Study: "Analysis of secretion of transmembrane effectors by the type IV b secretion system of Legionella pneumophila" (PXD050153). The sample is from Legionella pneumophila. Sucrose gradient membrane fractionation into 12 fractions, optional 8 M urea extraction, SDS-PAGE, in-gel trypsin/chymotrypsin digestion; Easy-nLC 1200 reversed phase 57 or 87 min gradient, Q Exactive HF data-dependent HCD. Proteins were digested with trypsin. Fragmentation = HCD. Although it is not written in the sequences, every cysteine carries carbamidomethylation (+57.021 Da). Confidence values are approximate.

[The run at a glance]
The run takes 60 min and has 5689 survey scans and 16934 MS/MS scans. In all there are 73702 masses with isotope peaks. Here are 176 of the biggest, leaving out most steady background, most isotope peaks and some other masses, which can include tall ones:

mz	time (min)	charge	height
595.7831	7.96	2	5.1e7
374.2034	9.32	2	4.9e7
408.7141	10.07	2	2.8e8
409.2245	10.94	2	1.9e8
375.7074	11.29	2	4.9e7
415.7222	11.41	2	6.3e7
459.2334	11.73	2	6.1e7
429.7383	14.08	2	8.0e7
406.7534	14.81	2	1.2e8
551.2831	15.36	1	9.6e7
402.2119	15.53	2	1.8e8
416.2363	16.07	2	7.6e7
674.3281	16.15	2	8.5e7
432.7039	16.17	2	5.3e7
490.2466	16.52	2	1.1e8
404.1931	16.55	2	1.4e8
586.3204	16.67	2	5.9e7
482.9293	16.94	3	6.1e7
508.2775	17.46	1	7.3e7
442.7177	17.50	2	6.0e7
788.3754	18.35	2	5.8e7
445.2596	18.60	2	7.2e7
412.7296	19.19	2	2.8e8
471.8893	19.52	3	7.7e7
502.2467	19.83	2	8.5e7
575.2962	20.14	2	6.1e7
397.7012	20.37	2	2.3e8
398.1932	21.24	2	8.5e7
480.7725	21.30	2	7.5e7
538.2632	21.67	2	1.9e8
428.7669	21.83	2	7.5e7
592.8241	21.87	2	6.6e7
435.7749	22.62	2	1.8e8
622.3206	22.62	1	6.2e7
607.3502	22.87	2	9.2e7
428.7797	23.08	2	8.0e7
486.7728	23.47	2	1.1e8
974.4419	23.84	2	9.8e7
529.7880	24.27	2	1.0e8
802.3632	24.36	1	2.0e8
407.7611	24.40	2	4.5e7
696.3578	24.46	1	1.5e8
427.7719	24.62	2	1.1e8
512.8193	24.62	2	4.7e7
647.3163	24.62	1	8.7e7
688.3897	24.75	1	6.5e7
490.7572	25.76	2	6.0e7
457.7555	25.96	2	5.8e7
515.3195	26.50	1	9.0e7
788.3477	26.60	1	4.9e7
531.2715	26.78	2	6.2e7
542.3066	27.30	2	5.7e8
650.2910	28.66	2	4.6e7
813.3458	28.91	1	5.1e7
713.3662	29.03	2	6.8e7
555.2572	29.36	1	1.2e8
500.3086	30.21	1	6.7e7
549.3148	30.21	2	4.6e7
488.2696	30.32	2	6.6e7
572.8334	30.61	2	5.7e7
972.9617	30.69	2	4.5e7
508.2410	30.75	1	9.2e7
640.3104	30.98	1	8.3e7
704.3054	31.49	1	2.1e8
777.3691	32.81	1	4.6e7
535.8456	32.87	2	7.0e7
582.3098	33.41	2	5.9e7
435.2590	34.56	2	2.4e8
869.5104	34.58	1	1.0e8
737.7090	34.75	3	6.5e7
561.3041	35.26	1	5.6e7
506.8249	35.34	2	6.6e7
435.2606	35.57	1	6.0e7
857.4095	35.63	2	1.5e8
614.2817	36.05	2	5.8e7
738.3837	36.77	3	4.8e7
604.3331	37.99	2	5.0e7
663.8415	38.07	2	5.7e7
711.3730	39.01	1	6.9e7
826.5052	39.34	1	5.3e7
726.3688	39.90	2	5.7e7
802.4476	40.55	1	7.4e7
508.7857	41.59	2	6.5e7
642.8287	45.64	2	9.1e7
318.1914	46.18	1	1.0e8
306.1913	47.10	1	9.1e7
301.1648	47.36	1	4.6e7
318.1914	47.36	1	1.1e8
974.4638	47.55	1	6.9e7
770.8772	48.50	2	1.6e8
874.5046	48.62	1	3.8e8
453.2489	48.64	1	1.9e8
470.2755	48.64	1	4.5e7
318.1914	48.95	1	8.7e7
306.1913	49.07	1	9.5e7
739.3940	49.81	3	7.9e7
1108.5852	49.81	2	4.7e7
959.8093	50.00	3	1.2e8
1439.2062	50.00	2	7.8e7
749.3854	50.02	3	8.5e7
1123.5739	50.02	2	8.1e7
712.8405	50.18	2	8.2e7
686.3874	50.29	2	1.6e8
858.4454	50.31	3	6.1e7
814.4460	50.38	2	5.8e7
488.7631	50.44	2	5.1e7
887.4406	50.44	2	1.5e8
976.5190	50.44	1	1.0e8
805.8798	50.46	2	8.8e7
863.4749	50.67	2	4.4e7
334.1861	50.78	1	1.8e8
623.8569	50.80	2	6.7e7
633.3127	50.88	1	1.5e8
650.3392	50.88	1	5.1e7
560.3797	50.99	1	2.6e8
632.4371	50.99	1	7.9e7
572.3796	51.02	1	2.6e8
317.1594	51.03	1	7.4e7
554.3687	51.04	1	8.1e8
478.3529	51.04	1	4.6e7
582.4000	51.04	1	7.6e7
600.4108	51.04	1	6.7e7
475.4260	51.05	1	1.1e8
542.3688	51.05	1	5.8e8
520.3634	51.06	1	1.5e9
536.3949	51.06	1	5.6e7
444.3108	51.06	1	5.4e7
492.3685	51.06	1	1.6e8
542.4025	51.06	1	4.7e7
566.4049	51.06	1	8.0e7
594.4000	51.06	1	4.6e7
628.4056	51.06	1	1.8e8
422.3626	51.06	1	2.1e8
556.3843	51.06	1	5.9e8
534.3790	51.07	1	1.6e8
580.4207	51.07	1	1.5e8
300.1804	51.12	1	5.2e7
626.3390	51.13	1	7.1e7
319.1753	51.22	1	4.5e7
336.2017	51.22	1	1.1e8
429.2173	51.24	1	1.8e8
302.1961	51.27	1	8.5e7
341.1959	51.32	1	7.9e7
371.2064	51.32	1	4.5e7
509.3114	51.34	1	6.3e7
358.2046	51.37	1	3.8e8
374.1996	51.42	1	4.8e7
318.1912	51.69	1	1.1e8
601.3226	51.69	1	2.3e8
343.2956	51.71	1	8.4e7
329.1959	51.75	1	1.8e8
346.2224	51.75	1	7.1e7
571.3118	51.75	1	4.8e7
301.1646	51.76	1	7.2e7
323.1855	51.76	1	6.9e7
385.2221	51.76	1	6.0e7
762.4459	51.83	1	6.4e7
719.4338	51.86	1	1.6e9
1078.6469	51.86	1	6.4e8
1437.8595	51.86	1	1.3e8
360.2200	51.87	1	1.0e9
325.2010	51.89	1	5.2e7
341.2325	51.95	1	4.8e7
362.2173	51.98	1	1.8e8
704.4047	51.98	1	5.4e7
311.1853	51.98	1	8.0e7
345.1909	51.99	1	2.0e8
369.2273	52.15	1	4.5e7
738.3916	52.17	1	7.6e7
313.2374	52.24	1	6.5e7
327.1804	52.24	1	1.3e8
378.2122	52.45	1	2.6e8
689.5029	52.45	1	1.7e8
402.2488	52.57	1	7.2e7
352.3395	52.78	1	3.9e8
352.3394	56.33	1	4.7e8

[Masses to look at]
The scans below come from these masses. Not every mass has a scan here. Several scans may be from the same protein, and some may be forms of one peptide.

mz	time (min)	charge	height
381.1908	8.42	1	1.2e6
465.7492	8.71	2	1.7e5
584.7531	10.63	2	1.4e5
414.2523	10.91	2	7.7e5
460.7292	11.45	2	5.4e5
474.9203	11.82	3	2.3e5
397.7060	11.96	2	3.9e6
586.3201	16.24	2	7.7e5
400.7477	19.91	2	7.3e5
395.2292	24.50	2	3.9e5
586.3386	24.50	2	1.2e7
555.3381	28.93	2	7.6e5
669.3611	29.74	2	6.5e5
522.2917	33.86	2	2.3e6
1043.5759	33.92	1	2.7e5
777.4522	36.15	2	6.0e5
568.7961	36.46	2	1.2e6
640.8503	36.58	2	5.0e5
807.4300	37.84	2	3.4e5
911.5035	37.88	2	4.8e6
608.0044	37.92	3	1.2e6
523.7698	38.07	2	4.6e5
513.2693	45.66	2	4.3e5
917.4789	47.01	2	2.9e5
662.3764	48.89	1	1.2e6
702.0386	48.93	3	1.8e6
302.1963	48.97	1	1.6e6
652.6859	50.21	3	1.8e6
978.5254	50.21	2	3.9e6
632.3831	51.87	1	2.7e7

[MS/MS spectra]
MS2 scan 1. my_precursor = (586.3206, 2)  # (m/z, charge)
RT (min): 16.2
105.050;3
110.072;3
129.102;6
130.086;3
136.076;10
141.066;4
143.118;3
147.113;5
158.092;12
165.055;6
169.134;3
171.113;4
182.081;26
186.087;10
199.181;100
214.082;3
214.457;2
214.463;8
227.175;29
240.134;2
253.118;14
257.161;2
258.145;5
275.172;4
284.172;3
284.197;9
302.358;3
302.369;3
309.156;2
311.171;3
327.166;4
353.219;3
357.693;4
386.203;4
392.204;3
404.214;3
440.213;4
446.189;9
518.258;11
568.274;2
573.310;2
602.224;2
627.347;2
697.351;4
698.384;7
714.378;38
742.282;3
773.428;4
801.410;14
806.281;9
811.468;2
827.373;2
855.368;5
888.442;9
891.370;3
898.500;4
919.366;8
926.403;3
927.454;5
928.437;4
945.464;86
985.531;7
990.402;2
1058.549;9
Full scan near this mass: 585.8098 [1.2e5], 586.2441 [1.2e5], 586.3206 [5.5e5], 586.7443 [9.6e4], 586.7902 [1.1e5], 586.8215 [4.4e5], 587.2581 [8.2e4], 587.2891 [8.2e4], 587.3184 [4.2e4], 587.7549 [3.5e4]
What each peak is: y1-18 (129.102), y1-17 (130.086), int(LG-28) (143.118), y1 (147.113), int(LG) (171.113), a2 (199.181), b2 (227.175), y2-18 (257.161), y2-17 (258.145), y2 (275.172), b3 (284.197), int(PVN) (311.171), b4-18 (353.219), y6^2+ (357.693), y3-18 (386.203), y7-18^2+ (392.204), y3 (404.214), int(PVNE) (440.213), y4 (518.258), int(PVNEQ) (568.274), y6-17 (697.351), y6 (714.378), y7 (801.410), y8 (888.442), y9-18 (927.454), y9-17 (928.437), y9 (945.464), y10 (1058.549)
Proposed sequence: LLGSSPVNEQK [almost certain, 99%]
From: DUF1189 domain-containing protein (JBJ86_13235, A0AAN5PJ16)

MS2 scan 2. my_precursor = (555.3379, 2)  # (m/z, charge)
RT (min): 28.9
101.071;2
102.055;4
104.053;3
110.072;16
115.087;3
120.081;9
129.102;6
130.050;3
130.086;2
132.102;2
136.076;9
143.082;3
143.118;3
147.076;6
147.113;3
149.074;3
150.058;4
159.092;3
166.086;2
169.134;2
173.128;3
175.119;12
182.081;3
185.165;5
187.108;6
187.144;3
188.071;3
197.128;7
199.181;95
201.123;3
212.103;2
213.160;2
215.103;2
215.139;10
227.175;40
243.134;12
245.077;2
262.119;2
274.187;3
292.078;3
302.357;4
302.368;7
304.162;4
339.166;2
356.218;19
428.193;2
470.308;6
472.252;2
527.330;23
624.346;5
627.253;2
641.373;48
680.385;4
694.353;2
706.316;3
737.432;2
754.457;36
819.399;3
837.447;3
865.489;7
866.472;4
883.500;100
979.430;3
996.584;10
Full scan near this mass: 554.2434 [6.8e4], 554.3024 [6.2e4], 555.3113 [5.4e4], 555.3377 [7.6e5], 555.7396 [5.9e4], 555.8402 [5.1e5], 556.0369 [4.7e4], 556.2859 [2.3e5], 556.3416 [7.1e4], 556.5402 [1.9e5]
What each peak is: imm E (102.055), int(PV-28) (169.134), y1 (175.119), int(PV) (197.128), a2 (199.181), int(IE-28) (215.139), b2 (227.175), int(IE) (243.134), y2 (274.187), b3 (356.218), y4 (470.308), y5 (527.330), y6-17 (624.346), y6 (641.373), y7 (754.457), y8-18 (865.489), y8-17 (866.472), y8 (883.500), y9 (996.584)
Proposed sequence: IIEINGPVVR [almost certain, 99%]
From: F0F1 ATP synthase subunit beta (JBJ86_04585, A0AAN5PFF3)

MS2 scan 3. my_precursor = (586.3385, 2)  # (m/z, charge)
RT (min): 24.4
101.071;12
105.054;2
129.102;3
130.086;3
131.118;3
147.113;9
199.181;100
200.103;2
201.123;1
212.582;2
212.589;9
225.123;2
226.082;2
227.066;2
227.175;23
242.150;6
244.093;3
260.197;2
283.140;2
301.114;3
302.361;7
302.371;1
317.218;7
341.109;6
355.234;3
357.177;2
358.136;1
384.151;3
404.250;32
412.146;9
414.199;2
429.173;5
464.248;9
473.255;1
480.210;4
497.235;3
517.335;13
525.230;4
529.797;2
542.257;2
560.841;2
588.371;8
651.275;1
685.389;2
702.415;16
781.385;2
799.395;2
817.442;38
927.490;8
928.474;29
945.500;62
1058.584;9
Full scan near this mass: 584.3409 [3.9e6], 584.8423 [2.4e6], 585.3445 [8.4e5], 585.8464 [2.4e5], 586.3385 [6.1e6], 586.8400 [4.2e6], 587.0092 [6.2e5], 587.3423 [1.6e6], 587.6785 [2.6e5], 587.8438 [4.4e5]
What each peak is: imm Q (101.071), y1-18 (129.102), y1-17 (130.086), y1 (147.113), a2 (199.181), int(IS) (201.123), b2 (227.175), int(IQ) (242.150), int(QD) (244.093), y2 (260.197), int(DNA) (301.114), y3 (317.218), b3 (355.234), int(IQD) (357.177), int(QDN) (358.136), y4 (404.250), int(DNAI) (414.199), int(QDNA) (429.173), y9-18^2+ (464.248), y9^2+ (473.255), y5 (517.335), y10^2+ (529.797), y6 (588.371), y7-17 (685.389), y7 (702.415), y8 (817.442), y9-18 (927.490), y9-17 (928.474), y9 (945.500), y10 (1058.584)
Proposed sequence: IIQDNAISGLK [almost certain, 99%]
From: DUF1189 domain-containing protein (JBJ86_13235, A0AAN5PJ16)

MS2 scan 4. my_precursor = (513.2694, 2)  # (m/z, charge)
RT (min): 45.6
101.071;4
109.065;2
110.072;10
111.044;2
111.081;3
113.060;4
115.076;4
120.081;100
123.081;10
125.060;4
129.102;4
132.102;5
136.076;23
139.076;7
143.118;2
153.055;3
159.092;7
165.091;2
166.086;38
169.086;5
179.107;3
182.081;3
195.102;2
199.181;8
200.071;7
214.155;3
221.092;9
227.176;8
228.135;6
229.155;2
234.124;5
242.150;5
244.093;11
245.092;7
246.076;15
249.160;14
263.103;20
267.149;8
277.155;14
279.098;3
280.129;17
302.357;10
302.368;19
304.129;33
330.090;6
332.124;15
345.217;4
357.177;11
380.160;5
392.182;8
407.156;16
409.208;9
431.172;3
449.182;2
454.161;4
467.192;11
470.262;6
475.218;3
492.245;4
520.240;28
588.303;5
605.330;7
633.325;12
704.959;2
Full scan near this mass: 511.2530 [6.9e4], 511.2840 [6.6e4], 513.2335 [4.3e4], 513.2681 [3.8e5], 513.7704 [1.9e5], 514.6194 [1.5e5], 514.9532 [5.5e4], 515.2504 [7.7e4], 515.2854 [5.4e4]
What each peak is: imm Q (101.071), imm F (120.081), imm Y (136.076), y1 (166.086), int(II-28) (199.181), int(QI-28) (214.155), int(II) (227.176), int(IN) (228.135), int(QI) (242.150), int(DQ) (244.093), a2 (249.160), y2-17 (263.103), b2 (277.155), int(YD) (279.098), y2 (280.129), int(DQI) (357.177), b3 (392.182), int(YDQ) (407.156), int(DQII) (470.262), a4 (492.245), b4 (520.240), a5 (605.330), b5 (633.325)
Proposed sequence: IYDQIINF [almost certain, 99%]
From: Adenylate/guanylate cyclase domain-containing protein (JBJ86_13180, A0AAN5PLJ1)

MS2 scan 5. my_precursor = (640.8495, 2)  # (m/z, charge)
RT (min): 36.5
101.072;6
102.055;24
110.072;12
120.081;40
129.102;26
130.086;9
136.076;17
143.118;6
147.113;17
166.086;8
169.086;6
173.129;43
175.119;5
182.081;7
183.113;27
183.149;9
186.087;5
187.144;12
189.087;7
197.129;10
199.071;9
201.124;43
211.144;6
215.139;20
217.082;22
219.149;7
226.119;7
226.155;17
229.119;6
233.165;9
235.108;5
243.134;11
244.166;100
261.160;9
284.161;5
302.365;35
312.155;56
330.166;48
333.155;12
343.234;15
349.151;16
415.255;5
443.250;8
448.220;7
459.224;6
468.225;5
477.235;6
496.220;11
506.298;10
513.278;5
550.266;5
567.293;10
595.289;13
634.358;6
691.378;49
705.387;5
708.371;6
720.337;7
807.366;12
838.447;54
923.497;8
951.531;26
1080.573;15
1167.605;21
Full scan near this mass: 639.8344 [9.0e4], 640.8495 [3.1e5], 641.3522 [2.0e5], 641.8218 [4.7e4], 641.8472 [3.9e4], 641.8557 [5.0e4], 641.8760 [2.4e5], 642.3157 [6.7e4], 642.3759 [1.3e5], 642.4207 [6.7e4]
What each peak is: imm Q (101.072), imm E (102.055), imm F (120.081), y1-18 (129.102), y1-17 (130.086), imm Y (136.076), y1 (147.113), a2 (173.129), b2-18 (183.113), int(GQ) (186.087), int(SE-28) (189.087), int(VP) (197.129), int(SE-18) (199.071), b2 (201.124), int(EL-28) (215.139), int(SE) (217.082), y2-18 (226.155), int(LF-28) (233.165), int(EL) (243.134), y2 (244.166), int(LF) (261.160), b3-18 (312.155), b3 (330.166), int(FGQ) (333.155), y3 (343.234), int(GQY) (349.151), a4 (415.255), b4 (443.250), int(GQYV) (448.220), int(SELF) (477.235), int(FGQY) (496.220), y4 (506.298), y5 (634.358), y6 (691.378), y7 (838.447), y8 (951.531), y9 (1080.573), y10 (1167.605)
Proposed sequence: ISELFGQYVPK [almost certain, 99%]
From: Adenylate/guanylate cyclase domain-containing protein (JBJ86_13180, A0AAN5PLJ1)

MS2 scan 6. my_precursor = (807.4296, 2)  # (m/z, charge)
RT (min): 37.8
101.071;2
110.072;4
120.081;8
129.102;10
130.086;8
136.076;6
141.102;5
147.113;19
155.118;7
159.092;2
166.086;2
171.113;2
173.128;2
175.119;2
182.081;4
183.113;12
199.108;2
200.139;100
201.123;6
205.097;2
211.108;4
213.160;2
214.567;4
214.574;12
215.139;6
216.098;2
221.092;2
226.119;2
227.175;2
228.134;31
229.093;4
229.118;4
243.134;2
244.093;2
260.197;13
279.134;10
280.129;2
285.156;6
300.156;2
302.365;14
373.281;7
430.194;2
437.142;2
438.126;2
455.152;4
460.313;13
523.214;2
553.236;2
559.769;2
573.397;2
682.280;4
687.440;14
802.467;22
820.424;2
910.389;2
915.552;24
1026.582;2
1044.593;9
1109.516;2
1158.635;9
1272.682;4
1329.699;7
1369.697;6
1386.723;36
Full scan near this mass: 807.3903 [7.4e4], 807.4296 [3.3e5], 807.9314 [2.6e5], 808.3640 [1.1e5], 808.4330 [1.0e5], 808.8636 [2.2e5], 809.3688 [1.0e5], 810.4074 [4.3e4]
What each peak is: y1-18 (129.102), y1-17 (130.086), y1 (147.113), int(IG) (171.113), int(LS-28) (173.128), int(LS-18) (183.113), a2 (200.139), int(LS) (201.123), b2-17 (211.108), int(EL-28) (215.139), int(NE-28) (216.098), int(LI) (227.175), b2 (228.134), int(NN) (229.093), int(LD) (229.118), int(EL) (243.134), int(NE) (244.093), y2 (260.197), b3 (285.156), y3 (373.281), int(DNLS) (430.194), y4 (460.313), b6-17 (553.236), y5 (573.397), b7-17 (682.280), y6 (687.440), y7 (802.467), b9-17 (910.389), y8 (915.552), y9-18 (1026.582), y9 (1044.593), y10 (1158.635), y11 (1272.682), y12 (1329.699), y13-17 (1369.697), y13 (1386.723)
Proposed sequence: NIGGNNELDNLSLIK [almost certain, 99%]
From: dTDP-glucose 4,6-dehydratase (rfbB, A0AAN2UW64)

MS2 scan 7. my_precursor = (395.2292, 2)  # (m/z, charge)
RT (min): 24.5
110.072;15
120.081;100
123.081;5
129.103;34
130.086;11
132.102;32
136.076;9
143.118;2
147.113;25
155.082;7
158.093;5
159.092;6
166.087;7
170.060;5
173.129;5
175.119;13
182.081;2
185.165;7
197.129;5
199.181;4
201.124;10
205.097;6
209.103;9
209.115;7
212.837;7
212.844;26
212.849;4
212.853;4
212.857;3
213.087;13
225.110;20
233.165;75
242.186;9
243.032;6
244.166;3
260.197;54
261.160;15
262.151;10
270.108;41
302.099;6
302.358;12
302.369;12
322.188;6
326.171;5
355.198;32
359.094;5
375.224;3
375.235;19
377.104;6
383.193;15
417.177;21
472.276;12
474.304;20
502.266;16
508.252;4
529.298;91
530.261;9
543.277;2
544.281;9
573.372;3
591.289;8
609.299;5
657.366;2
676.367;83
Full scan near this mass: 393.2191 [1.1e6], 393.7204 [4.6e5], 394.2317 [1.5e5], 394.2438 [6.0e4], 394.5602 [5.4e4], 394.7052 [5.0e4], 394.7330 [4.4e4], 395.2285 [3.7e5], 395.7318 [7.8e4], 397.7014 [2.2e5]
What each peak is: imm F (120.081), y1-18 (129.103), y1-17 (130.086), y1 (147.113), int(GP) (155.082), int(FG) (205.097), int(PD) (213.087), a2 (233.165), y2-18 (242.186), y2 (260.197), b2 (261.160), int(GPD) (270.108), int(PDI) (326.171), y3 (375.224), int(GPDI) (383.193), int(FGPD) (417.177), y4 (472.276), a5 (502.266), y5 (529.298), b5 (530.261), y6 (676.367)
Proposed sequence: IFGPDIK [almost certain, 99%]
From: Efflux RND transporter permease subunit (JBJ86_13820, A0AAN5PIV8)

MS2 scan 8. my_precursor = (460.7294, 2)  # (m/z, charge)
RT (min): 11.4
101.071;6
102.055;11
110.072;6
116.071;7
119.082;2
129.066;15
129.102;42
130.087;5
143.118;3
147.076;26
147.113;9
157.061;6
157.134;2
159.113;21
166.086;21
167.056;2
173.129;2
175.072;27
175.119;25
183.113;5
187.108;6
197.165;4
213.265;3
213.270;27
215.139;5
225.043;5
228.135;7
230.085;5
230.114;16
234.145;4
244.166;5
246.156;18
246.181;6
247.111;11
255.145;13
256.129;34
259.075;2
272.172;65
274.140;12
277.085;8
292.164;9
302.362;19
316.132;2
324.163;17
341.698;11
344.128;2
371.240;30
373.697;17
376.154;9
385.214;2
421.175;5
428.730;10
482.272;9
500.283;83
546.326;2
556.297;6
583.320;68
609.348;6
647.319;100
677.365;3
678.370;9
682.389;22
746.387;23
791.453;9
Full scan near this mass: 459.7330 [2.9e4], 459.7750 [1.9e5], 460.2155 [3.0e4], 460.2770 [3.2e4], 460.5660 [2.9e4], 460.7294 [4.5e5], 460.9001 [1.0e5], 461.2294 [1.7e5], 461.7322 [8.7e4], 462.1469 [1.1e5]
What each peak is: imm E (102.055), a2 (147.076), b2-18 (157.061), int(SV-28) (159.113), b2 (175.072), y1 (175.119), int(SV) (187.108), int(VM(+15.99)) (247.111), y2-17 (255.145), b3-18 (256.129), int(M(+15.99)E-18) (259.075), y2 (272.172), b3 (274.140), int(M(+15.99)E) (277.085), y5-64^2+ (292.164), y5^2+ (324.163), y6-64^2+ (341.698), y3 (371.240), y6^2+ (373.697), int(VM(+15.99)E) (376.154), b4 (421.175), parent-64^2+ (428.730), y4-18 (482.272), y4 (500.283), y5-64 (583.320), y5 (647.319), y6-64 (682.389), y6 (746.387)
Proposed sequence: SSVM(+15.99)EVPR [almost certain, 99%]
From: Large ribosomal subunit protein uL5 (rplE, Q5ZYN1)

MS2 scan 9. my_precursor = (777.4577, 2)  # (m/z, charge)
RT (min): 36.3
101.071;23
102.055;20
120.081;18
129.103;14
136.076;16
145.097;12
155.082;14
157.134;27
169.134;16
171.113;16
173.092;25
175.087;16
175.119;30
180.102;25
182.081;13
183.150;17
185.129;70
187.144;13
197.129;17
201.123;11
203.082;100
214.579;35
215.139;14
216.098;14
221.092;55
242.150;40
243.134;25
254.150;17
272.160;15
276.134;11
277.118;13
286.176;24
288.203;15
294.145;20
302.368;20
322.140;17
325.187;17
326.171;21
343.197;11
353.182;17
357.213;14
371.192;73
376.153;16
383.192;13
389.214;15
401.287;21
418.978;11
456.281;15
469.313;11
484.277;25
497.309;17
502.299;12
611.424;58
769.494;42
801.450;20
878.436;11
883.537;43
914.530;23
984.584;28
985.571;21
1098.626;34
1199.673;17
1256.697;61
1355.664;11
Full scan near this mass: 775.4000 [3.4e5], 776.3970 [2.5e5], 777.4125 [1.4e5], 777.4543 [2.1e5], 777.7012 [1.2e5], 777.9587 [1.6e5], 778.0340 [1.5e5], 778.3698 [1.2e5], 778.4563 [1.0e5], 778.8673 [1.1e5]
What each peak is: a2 (157.134), y1 (175.119), b2 (185.129), int(AIG) (242.150), int(IGT-18) (254.150), int(IGT) (272.160), y2 (288.203), int(AIGT) (343.197), y3 (401.287), b5 (456.281), y9-17^2+ (484.277), y5 (611.424), y7 (769.494), y8 (883.537), y9 (984.584), y10 (1098.626), y11 (1199.673), y12 (1256.697)
Proposed sequence: IAIGTNTNGTPILLR [almost certain, 99%]
From: Efflux RND transporter permease subunit (JBJ86_13820, A0AAN5PIV8)

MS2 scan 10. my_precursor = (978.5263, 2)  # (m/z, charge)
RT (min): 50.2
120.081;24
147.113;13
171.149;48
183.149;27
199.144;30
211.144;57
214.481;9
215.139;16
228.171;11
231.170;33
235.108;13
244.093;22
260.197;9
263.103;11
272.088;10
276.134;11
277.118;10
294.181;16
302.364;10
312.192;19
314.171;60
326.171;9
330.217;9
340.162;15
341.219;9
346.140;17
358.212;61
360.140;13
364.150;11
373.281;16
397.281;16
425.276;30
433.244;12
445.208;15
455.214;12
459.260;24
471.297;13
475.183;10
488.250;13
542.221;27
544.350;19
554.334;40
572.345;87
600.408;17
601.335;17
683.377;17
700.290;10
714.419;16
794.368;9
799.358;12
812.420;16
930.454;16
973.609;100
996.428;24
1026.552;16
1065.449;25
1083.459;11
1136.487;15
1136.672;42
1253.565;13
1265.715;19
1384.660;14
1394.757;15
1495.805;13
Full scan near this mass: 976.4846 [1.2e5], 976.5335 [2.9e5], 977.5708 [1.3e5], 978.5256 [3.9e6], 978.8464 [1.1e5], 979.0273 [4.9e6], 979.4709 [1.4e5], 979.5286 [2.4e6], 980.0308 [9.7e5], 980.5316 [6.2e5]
What each peak is: imm F (120.081), y1 (147.113), a2 (171.149), b2 (199.144), y2 (260.197), b3 (314.171), int(LNI) (341.219), int(DFT-18) (346.140), int(TEE) (360.140), int(DFT) (364.150), y3 (373.281), int(PYLN) (488.250), y5 (600.408), int(PYLNI) (601.335), int(PYLNIL) (714.419), y8 (973.609), y9 (1136.672), y10 (1265.715), y11 (1394.757), y12 (1495.805)
Proposed sequence: VVDFTEEYPYLNILIK [almost certain, 99%]
From: DUF1189 domain-containing protein (JBJ86_13235, A0AAN5PJ16)

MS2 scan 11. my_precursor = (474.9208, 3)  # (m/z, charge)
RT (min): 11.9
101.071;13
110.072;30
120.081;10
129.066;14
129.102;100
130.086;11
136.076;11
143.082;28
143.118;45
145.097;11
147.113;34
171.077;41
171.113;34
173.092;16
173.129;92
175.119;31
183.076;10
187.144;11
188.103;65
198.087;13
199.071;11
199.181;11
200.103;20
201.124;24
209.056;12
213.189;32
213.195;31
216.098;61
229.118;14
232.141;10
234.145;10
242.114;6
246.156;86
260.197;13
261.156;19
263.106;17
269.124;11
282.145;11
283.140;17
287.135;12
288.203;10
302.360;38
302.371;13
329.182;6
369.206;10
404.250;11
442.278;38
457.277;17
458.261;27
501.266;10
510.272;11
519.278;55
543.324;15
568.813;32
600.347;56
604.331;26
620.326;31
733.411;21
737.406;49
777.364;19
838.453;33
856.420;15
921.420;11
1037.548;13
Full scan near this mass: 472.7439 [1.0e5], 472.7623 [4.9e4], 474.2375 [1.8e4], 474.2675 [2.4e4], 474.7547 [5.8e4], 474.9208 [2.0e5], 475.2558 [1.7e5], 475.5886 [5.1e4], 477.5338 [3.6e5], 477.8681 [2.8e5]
What each peak is: imm Q (101.071), imm H (110.072), y1 (175.119), a2 (188.103), b2-18 (198.087), b2-17 (199.071), b2 (216.098), y2 (232.141), b3-18 (269.124), b3 (287.135), y7^2+ (369.206), y4 (442.278), y10-18^2+ (510.272), y10^2+ (519.278), y5 (543.324), y11^2+ (568.813), y6 (600.347), y12^2+ (604.331), y7 (737.406), y8 (838.453), y10 (1037.548)
Proposed sequence: NTAVAQTHGTPIGR [almost certain, 99%]
From: F0F1 ATP synthase subunit beta (JBJ86_04585, A0AAN5PFF3)

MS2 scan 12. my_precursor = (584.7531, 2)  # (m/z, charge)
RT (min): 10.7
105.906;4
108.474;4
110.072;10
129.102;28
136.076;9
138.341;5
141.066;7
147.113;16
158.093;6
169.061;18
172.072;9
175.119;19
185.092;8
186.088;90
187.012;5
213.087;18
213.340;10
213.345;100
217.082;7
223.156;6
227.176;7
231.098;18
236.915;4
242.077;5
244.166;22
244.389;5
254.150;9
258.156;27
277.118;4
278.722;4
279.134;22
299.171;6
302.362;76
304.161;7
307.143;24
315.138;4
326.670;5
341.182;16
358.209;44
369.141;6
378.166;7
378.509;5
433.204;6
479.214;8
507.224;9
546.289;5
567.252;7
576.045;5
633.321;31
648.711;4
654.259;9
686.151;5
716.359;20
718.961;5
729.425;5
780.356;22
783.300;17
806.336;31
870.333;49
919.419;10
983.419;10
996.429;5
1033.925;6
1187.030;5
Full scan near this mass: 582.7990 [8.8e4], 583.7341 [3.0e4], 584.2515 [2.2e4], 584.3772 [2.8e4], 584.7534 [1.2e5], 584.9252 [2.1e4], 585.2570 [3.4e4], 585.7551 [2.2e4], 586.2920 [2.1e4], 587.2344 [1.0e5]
What each peak is: y1-18 (129.102), y1 (147.113), a2 (158.093), b2-17 (169.061), b2 (186.088), b3 (299.171), y2 (307.143), y4 (507.224), y5 (654.259), y6 (783.300), y7-64 (806.336), y7 (870.333), y8-64 (919.419), y8 (983.419)
Proposed sequence: ANLSEM(+15.99)AECK [almost certain, 99%]
From: dTDP-glucose 4,6-dehydratase (rfbB, A0AAN2UW64)

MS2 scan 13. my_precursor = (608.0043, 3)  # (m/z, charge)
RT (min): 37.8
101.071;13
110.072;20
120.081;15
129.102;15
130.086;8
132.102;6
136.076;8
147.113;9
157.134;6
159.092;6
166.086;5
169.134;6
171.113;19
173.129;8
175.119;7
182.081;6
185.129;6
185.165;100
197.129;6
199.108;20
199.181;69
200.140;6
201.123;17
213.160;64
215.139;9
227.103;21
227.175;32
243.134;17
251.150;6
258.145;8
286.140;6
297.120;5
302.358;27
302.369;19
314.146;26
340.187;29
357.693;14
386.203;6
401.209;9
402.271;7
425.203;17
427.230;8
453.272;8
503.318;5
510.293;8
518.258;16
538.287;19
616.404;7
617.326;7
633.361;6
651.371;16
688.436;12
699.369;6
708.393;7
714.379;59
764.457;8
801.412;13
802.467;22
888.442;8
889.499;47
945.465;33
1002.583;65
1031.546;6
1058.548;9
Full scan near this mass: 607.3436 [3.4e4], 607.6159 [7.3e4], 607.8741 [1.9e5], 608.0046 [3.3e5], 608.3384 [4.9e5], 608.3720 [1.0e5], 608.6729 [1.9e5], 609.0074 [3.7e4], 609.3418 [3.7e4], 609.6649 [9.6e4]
Relative to scan 1, this peptide measures about 650.36 Da heavier. The peaks in common include scan 1's y1, y4, y6, y6^2+, y7, y8, y9 and y10.
What each peak is: imm Q (101.071), y1-18 (129.102), y1-17 (130.086), y1 (147.113), a2 (199.181), b2 (227.175), y2-17 (258.145), int(PEL) (340.187), y6^2+ (357.693), y3-18 (386.203), y7^2+ (401.209), int(PTPE) (425.203), int(PELL) (453.272), int(PELLG) (510.293), y4 (518.258), int(PTPEL) (538.287), y5 (617.326), b6-18 (633.361), b6 (651.371), y13^2+ (699.369), y6 (714.379), b7 (764.457), y7 (801.412), y8 (888.442), y9 (945.465), y10 (1058.548)
Proposed sequence: LLPTPELLGSSPVNEQK [almost certain, 99%]
From: DUF1189 domain-containing protein (JBJ86_13235, A0AAN5PJ16)

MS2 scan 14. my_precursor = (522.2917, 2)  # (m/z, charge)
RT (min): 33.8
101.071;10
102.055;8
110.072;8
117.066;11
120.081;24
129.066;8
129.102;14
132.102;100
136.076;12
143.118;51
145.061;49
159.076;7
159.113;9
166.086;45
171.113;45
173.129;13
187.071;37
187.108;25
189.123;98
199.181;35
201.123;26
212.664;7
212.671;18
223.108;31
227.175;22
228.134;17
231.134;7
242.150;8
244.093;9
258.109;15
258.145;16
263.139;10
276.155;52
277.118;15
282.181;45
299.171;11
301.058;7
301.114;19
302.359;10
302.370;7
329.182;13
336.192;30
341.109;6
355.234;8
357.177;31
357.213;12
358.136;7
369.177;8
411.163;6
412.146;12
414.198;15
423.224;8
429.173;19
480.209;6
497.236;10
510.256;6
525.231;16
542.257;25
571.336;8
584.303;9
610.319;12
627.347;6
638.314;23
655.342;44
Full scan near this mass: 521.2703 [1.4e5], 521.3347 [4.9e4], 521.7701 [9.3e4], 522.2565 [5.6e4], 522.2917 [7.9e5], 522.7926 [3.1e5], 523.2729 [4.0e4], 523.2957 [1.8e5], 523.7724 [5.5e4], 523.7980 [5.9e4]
Against scan 3, this peptide measures about 128.09 Da lighter. Recurring here: that scan's b2 and b3. Moved by the same mass: that scan's y2 to 132.102 (y1 here), y3 to 189.123 (y2 here), y4 to 276.155 (y3 here).
What each peak is: imm Q (101.071), y1 (132.102), y2-18 (171.113), y2 (189.123), a2 (199.181), b2 (227.175), y3-18 (258.145), y3 (276.155), int(NAI) (299.171), int(DNA) (301.114), int(AISG) (329.182), b3 (355.234), int(IQD) (357.177), int(QDN) (358.136), int(DNAI) (414.198), int(QDNA) (429.173), b5 (584.303), a6 (627.347), b6-17 (638.314), b6 (655.342)
Proposed sequence: IIQDNAISGL [almost certain, 99%]
From: DUF1189 domain-containing protein (JBJ86_13235, A0AAN5PJ16)

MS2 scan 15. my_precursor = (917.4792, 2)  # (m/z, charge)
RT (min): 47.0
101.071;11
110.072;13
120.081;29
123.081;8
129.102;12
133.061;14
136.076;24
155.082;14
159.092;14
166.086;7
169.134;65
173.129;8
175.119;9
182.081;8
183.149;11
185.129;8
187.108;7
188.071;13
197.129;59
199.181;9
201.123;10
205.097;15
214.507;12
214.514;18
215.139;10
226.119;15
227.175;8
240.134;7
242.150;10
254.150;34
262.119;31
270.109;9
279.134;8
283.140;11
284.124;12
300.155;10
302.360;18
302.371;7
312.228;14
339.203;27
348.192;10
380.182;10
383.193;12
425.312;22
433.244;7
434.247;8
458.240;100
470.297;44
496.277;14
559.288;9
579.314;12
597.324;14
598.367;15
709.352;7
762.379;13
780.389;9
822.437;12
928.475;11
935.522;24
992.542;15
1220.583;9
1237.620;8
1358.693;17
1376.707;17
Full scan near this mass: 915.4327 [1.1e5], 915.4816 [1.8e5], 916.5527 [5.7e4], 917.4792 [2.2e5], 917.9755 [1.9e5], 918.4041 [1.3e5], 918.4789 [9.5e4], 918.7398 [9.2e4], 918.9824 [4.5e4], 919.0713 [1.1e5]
What each peak is: imm Q (101.071), imm W (159.092), a2 (183.149), y1 (205.097), int(PVG) (254.150), y2 (262.119), int(GPD) (270.109), int(PEG) (284.124), int(PQL) (339.203), int(PEGV) (383.193), y4 (458.240), b5 (496.277), y5 (559.288), b6-18 (579.314), b6 (597.324), b8 (822.437), b9 (935.522), b10 (992.542), y12 (1237.620), b14-18 (1358.693), b14 (1376.707)
Proposed sequence: LPEGVTPQLGPDATPVGW [highly likely, 90%]
From: Efflux RND transporter permease subunit (JBJ86_13820, A0AAN5PIV8)

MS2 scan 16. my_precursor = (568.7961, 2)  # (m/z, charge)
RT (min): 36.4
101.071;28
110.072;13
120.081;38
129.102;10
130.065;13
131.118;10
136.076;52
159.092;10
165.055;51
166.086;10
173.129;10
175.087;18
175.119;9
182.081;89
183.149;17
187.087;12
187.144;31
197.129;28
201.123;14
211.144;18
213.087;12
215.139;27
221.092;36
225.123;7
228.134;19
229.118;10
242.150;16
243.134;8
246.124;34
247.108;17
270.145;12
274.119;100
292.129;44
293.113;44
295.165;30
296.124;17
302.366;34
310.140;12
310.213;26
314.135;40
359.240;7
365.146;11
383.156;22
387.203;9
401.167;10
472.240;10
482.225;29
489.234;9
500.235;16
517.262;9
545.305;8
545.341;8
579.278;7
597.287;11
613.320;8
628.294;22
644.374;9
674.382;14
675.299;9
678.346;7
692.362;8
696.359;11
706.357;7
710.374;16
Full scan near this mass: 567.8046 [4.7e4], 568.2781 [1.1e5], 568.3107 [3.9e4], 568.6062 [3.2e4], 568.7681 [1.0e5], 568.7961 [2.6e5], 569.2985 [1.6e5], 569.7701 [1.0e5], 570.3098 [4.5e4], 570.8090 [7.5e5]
What each peak is: none made
Proposed sequence: unassigned

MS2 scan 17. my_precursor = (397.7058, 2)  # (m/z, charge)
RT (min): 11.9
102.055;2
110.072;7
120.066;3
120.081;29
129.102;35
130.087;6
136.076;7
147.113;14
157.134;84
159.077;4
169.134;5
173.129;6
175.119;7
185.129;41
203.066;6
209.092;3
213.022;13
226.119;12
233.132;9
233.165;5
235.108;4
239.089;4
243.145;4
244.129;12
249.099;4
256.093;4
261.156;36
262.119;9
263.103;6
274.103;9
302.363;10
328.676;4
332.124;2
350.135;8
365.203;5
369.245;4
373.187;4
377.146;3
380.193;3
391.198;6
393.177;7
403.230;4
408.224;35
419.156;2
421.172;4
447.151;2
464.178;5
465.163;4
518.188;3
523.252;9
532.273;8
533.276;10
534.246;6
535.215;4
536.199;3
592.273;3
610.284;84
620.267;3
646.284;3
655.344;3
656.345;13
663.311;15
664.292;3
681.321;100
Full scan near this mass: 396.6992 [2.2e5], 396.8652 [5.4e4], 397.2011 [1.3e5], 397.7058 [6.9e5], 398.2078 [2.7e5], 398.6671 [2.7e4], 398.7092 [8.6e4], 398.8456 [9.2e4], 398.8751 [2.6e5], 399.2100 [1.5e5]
What each peak is: imm F (120.081), y1-18 (129.102), y1-17 (130.087), y1 (147.113), a2 (157.134), int(AS) (159.077), b2 (185.129), int(SD) (203.066), int(DF-28) (235.108), y2-18 (243.145), y2-17 (244.129), int(ASD-18) (256.093), y2 (261.156), int(FN) (262.119), int(DF) (263.103), int(ASD) (274.103), int(SDF-18) (332.124), int(SDF) (350.135), int(DFN) (377.146), y3-17 (391.198), y3 (408.224), int(ASDF) (421.172), int(SDFN) (464.178), y4 (523.252), y5-18 (592.273), y5 (610.284), y6-18 (663.311), y6-17 (664.292), y6 (681.321)
Proposed sequence: IASDFNK [almost certain, 99%]
From: DUF1189 domain-containing protein (JBJ86_13235, A0AAN5PJ16)

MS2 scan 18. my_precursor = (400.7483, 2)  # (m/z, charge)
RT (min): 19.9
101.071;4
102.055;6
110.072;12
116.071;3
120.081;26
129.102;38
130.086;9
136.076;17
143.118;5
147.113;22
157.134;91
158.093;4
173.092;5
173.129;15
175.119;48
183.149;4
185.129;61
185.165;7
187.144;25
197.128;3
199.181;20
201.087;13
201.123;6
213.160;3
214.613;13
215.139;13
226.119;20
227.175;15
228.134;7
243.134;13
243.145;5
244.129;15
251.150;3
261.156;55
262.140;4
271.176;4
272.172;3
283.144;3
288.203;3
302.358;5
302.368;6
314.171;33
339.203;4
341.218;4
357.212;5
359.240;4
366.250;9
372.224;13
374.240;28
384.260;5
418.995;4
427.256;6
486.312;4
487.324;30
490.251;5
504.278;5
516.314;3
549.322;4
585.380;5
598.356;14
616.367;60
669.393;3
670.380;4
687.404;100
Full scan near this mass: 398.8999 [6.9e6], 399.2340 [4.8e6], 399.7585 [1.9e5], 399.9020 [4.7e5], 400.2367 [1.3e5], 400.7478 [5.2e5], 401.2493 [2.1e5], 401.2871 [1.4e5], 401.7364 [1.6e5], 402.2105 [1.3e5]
What each peak is: imm E (102.055), y1-18 (129.102), y1-17 (130.086), y1 (147.113), a2 (157.134), int(AE-28) (173.092), b2 (185.129), int(LL-28) (199.181), int(AE) (201.087), int(EL-28) (215.139), int(LL) (227.175), int(LN) (228.134), int(EL) (243.134), y2-18 (243.145), y2-17 (244.129), y2 (261.156), b3 (314.171), int(LLN) (341.218), y3-17 (357.212), y3 (374.240), b4 (427.256), y4 (487.324), y5-18 (598.356), y5 (616.367), y6-18 (669.393), y6-17 (670.380), y6 (687.404)
Proposed sequence: IAELLNK [more likely than not, 65%] / LAELINK [less likely, 35%]
From: Adenylate/guanylate cyclase domain-containing protein (JBJ86_13180, A0AAN5PLJ1)

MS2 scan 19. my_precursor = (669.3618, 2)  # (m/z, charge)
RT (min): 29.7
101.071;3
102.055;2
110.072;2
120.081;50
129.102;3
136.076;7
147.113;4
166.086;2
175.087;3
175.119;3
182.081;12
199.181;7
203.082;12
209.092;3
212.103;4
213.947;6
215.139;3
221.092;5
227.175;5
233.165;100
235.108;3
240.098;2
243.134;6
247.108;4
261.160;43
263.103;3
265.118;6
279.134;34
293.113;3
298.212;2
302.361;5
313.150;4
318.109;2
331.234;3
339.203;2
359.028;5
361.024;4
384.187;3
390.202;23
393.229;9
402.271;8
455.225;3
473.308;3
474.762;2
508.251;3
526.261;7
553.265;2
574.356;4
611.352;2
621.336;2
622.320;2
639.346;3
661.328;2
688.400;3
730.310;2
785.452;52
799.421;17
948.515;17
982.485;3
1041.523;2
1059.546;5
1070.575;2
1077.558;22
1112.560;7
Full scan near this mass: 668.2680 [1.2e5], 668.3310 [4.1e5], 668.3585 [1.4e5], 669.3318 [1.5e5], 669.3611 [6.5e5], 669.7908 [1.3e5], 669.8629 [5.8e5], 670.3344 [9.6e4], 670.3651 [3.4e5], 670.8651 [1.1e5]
What each peak is: imm E (102.055), imm F (120.081), y1-18 (129.102), imm Y (136.076), y1 (147.113), int(PN) (212.103), int(IE-28) (215.139), a2 (233.165), int(IE) (243.134), b2 (261.160), int(EY-28) (265.118), int(EY) (293.113), int(PNT) (313.150), y3 (331.234), int(PNTA) (384.187), b3 (390.202), y8^2+ (393.229), y4 (402.271), int(PNTAA) (455.225), y5 (473.308), y9^2+ (474.762), int(PNTAAA) (526.261), b4 (553.265), y6 (574.356), y7 (688.400), y8 (785.452), y9 (948.515), y10-18 (1059.546), y10 (1077.558)
Proposed sequence: FIEYPNTAAALK [almost certain, 99%]
From: Amino acid dehydrogenase (JBJ86_15140, O85768)

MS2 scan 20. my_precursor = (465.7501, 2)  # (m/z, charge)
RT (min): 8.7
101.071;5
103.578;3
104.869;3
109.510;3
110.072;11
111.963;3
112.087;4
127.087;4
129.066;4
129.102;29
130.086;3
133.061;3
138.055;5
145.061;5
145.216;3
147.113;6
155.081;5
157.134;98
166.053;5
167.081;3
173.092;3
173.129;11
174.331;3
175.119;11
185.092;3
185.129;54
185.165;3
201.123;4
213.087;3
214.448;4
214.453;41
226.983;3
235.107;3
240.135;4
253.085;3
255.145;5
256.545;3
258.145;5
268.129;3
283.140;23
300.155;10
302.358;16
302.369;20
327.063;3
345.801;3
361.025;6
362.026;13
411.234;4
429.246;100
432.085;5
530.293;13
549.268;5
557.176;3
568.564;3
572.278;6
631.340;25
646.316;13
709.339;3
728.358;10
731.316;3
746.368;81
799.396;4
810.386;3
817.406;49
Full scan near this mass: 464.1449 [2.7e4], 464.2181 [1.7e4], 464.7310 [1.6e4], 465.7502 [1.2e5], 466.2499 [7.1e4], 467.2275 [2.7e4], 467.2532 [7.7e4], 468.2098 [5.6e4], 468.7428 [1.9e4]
What each peak is: imm Q (101.071), int(PG-28) (127.087), y1-18 (129.102), y1-17 (130.086), y1 (147.113), int(PG) (155.081), a2 (157.134), b2 (185.129), y2-17 (258.145), int(PGQ) (283.140), b3 (300.155), y4-18 (411.234), y4 (429.246), y5 (530.293), y6 (631.340), y7-18 (728.358), y7 (746.368), y8-18 (799.396), y8 (817.406)
Proposed sequence: LADTTPGQK [almost certain, 99%]
From: Glutathione S-transferase (gst, Q5ZU99)

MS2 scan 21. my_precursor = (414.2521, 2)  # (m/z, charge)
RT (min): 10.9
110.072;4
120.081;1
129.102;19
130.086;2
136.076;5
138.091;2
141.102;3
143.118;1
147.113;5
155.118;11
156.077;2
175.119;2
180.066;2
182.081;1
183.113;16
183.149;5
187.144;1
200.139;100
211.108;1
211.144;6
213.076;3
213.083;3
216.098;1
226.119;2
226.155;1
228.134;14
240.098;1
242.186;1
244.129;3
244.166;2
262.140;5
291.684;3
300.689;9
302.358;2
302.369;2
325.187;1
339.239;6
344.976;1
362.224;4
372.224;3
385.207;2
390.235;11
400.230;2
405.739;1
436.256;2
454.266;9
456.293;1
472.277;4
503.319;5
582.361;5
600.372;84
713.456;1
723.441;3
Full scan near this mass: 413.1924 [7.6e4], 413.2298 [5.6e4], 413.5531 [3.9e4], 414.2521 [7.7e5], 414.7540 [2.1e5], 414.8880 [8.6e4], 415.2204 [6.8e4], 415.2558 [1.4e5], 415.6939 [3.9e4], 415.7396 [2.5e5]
What each peak is: y1-18 (129.102), y1-17 (130.086), y1 (147.113), int(LP-28) (183.149), a2 (200.139), b2-17 (211.108), int(LP) (211.144), b2 (228.134), int(LK) (242.186), y2-18 (244.129), y2 (262.140), y5-18^2+ (291.684), y5^2+ (300.689), b3 (325.187), int(PLK) (339.239), y3-18 (372.224), y3 (390.235), parent-17^2+ (405.739), int(PLKD) (454.266), y4 (503.319), y5-18 (582.361), y5 (600.372), y6 (713.456)
Proposed sequence: NLPLKDK [almost certain, 99%]
From: Large ribosomal subunit protein uL5 (rplE, Q5ZYN1)

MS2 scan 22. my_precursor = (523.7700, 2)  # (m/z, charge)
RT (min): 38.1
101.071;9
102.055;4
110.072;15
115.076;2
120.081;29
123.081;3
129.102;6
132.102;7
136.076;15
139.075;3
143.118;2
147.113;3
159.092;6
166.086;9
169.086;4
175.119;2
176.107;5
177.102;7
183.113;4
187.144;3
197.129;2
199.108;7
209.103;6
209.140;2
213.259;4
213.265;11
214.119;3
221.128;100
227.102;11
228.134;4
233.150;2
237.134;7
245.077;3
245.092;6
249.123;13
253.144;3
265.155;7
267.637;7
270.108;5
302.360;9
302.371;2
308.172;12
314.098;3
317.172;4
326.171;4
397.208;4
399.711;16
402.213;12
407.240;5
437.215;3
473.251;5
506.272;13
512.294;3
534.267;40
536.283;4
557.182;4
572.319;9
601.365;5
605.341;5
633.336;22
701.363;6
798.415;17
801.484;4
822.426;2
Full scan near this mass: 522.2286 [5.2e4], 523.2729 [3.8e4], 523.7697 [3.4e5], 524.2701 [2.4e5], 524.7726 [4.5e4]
What each peak is: imm E (102.055), imm H (110.072), imm F (120.081), y1 (166.086), int(PE-28) (199.108), int(AH) (209.103), int(HV-28) (209.140), a2 (221.128), int(PE) (227.102), int(HV) (237.134), b2 (249.123), y2 (265.155), int(VAH) (308.172), int(PEV) (326.171), int(PEVA) (397.208), y7^2+ (399.711), y3 (402.213), int(VAHV) (407.240), int(EVAH) (437.215), y4 (473.251), int(PEVAH) (534.267), y5 (572.319), int(PEVAHV) (633.336), y6 (701.363), y7 (798.415)
Proposed sequence: TFPEVAHVF [almost certain, 99%]
From: Efflux RND transporter permease subunit (JBJ86_13820, A0AAN5PIV8)

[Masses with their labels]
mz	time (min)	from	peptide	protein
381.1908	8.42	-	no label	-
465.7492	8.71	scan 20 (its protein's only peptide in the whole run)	LADTTPGQK	gst (rests on one peptide)
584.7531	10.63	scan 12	ANLSEM(+15.99)AECK	rfbB
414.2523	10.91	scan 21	NLPLKDK	rplE
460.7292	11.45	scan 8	SSVM(+15.99)EVPR	rplE
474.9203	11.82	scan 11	NTAVAQTHGTPIGR	F0F1 ATP synthase subunit beta (A0AAN5PFF3)
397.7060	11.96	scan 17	IASDFNK	DUF1189 domain-containing protein (A0AAN5PJ16)
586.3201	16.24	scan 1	LLGSSPVNEQK	DUF1189 domain-containing protein (A0AAN5PJ16)
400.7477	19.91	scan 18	IAELLNK (I or L uncertain)	Adenylate/guanylate cyclase domain-containing protein (A0AAN5PLJ1)
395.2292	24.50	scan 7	IFGPDIK	Efflux RND transporter permease subunit (A0AAN5PIV8)
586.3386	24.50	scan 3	IIQDNAISGLK	DUF1189 domain-containing protein (A0AAN5PJ16)
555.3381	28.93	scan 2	IIEINGPVVR	F0F1 ATP synthase subunit beta (A0AAN5PFF3)
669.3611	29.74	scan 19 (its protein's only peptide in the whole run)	FIEYPNTAAALK	Amino acid dehydrogenase (O85768) (rests on one peptide)
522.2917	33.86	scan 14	IIQDNAISGL	DUF1189 domain-containing protein (A0AAN5PJ16)
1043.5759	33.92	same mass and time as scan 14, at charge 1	IIQDNAISGL	DUF1189 domain-containing protein (A0AAN5PJ16)
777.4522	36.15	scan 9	IAIGTNTNGTPILLR	Efflux RND transporter permease subunit (A0AAN5PIV8)
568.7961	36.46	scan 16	no label	-
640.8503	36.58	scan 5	ISELFGQYVPK	Adenylate/guanylate cyclase domain-containing protein (A0AAN5PLJ1)
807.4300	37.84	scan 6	NIGGNNELDNLSLIK	rfbB
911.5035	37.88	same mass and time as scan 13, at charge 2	LLPTPELLGSSPVNEQK	DUF1189 domain-containing protein (A0AAN5PJ16)
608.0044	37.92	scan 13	LLPTPELLGSSPVNEQK	DUF1189 domain-containing protein (A0AAN5PJ16)
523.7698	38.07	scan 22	TFPEVAHVF	Efflux RND transporter permease subunit (A0AAN5PIV8)
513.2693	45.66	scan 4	IYDQIINF	Adenylate/guanylate cyclase domain-containing protein (A0AAN5PLJ1)
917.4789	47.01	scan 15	LPEGVTPQLGPDATPVGW	Efflux RND transporter permease subunit (A0AAN5PIV8)
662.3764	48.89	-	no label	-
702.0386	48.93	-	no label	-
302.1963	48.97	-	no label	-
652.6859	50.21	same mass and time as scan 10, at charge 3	VVDFTEEYPYLNILIK	DUF1189 domain-containing protein (A0AAN5PJ16)
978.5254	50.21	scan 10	VVDFTEEYPYLNILIK	DUF1189 domain-containing protein (A0AAN5PJ16)
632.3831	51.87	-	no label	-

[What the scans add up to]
- Scans 1, 3, 10, 13, 14 and 17: 6 peptides of DUF1189 domain-containing protein (JBJ86_13235, A0AAN5PJ16). These scans cover residues 76-82, 132-147, 154-170 and 191-201 of its 305 residues.
- Scans 2 and 11: 2 peptides of F0F1 ATP synthase subunit beta (JBJ86_04585, A0AAN5PFF3). These scans cover residues 13-36 of its 474 residues.
- Scans 4, 5 and 18: 3 peptides of Adenylate/guanylate cyclase domain-containing protein (JBJ86_13180, A0AAN5PLJ1). These scans cover residues 72-79, 113-119 and 480-490 of its 768 residues.
- Scans 6 and 12: 2 peptides of dTDP-glucose 4,6-dehydratase (rfbB, A0AAN2UW64). These scans cover residues 64-73 and 272-286 of its 359 residues.
- Scans 7, 9, 15 and 22: 4 peptides of Efflux RND transporter permease subunit (JBJ86_13820, A0AAN5PIV8). These scans cover residues 121-138, 246-260, 593-601 and 680-686 of its 1042 residues.
- Scans 8 and 21: 2 peptides of Large ribosomal subunit protein uL5 (rplE, Q5ZYN1). These scans cover residues 26-33 and 177-183 of its 186 residues.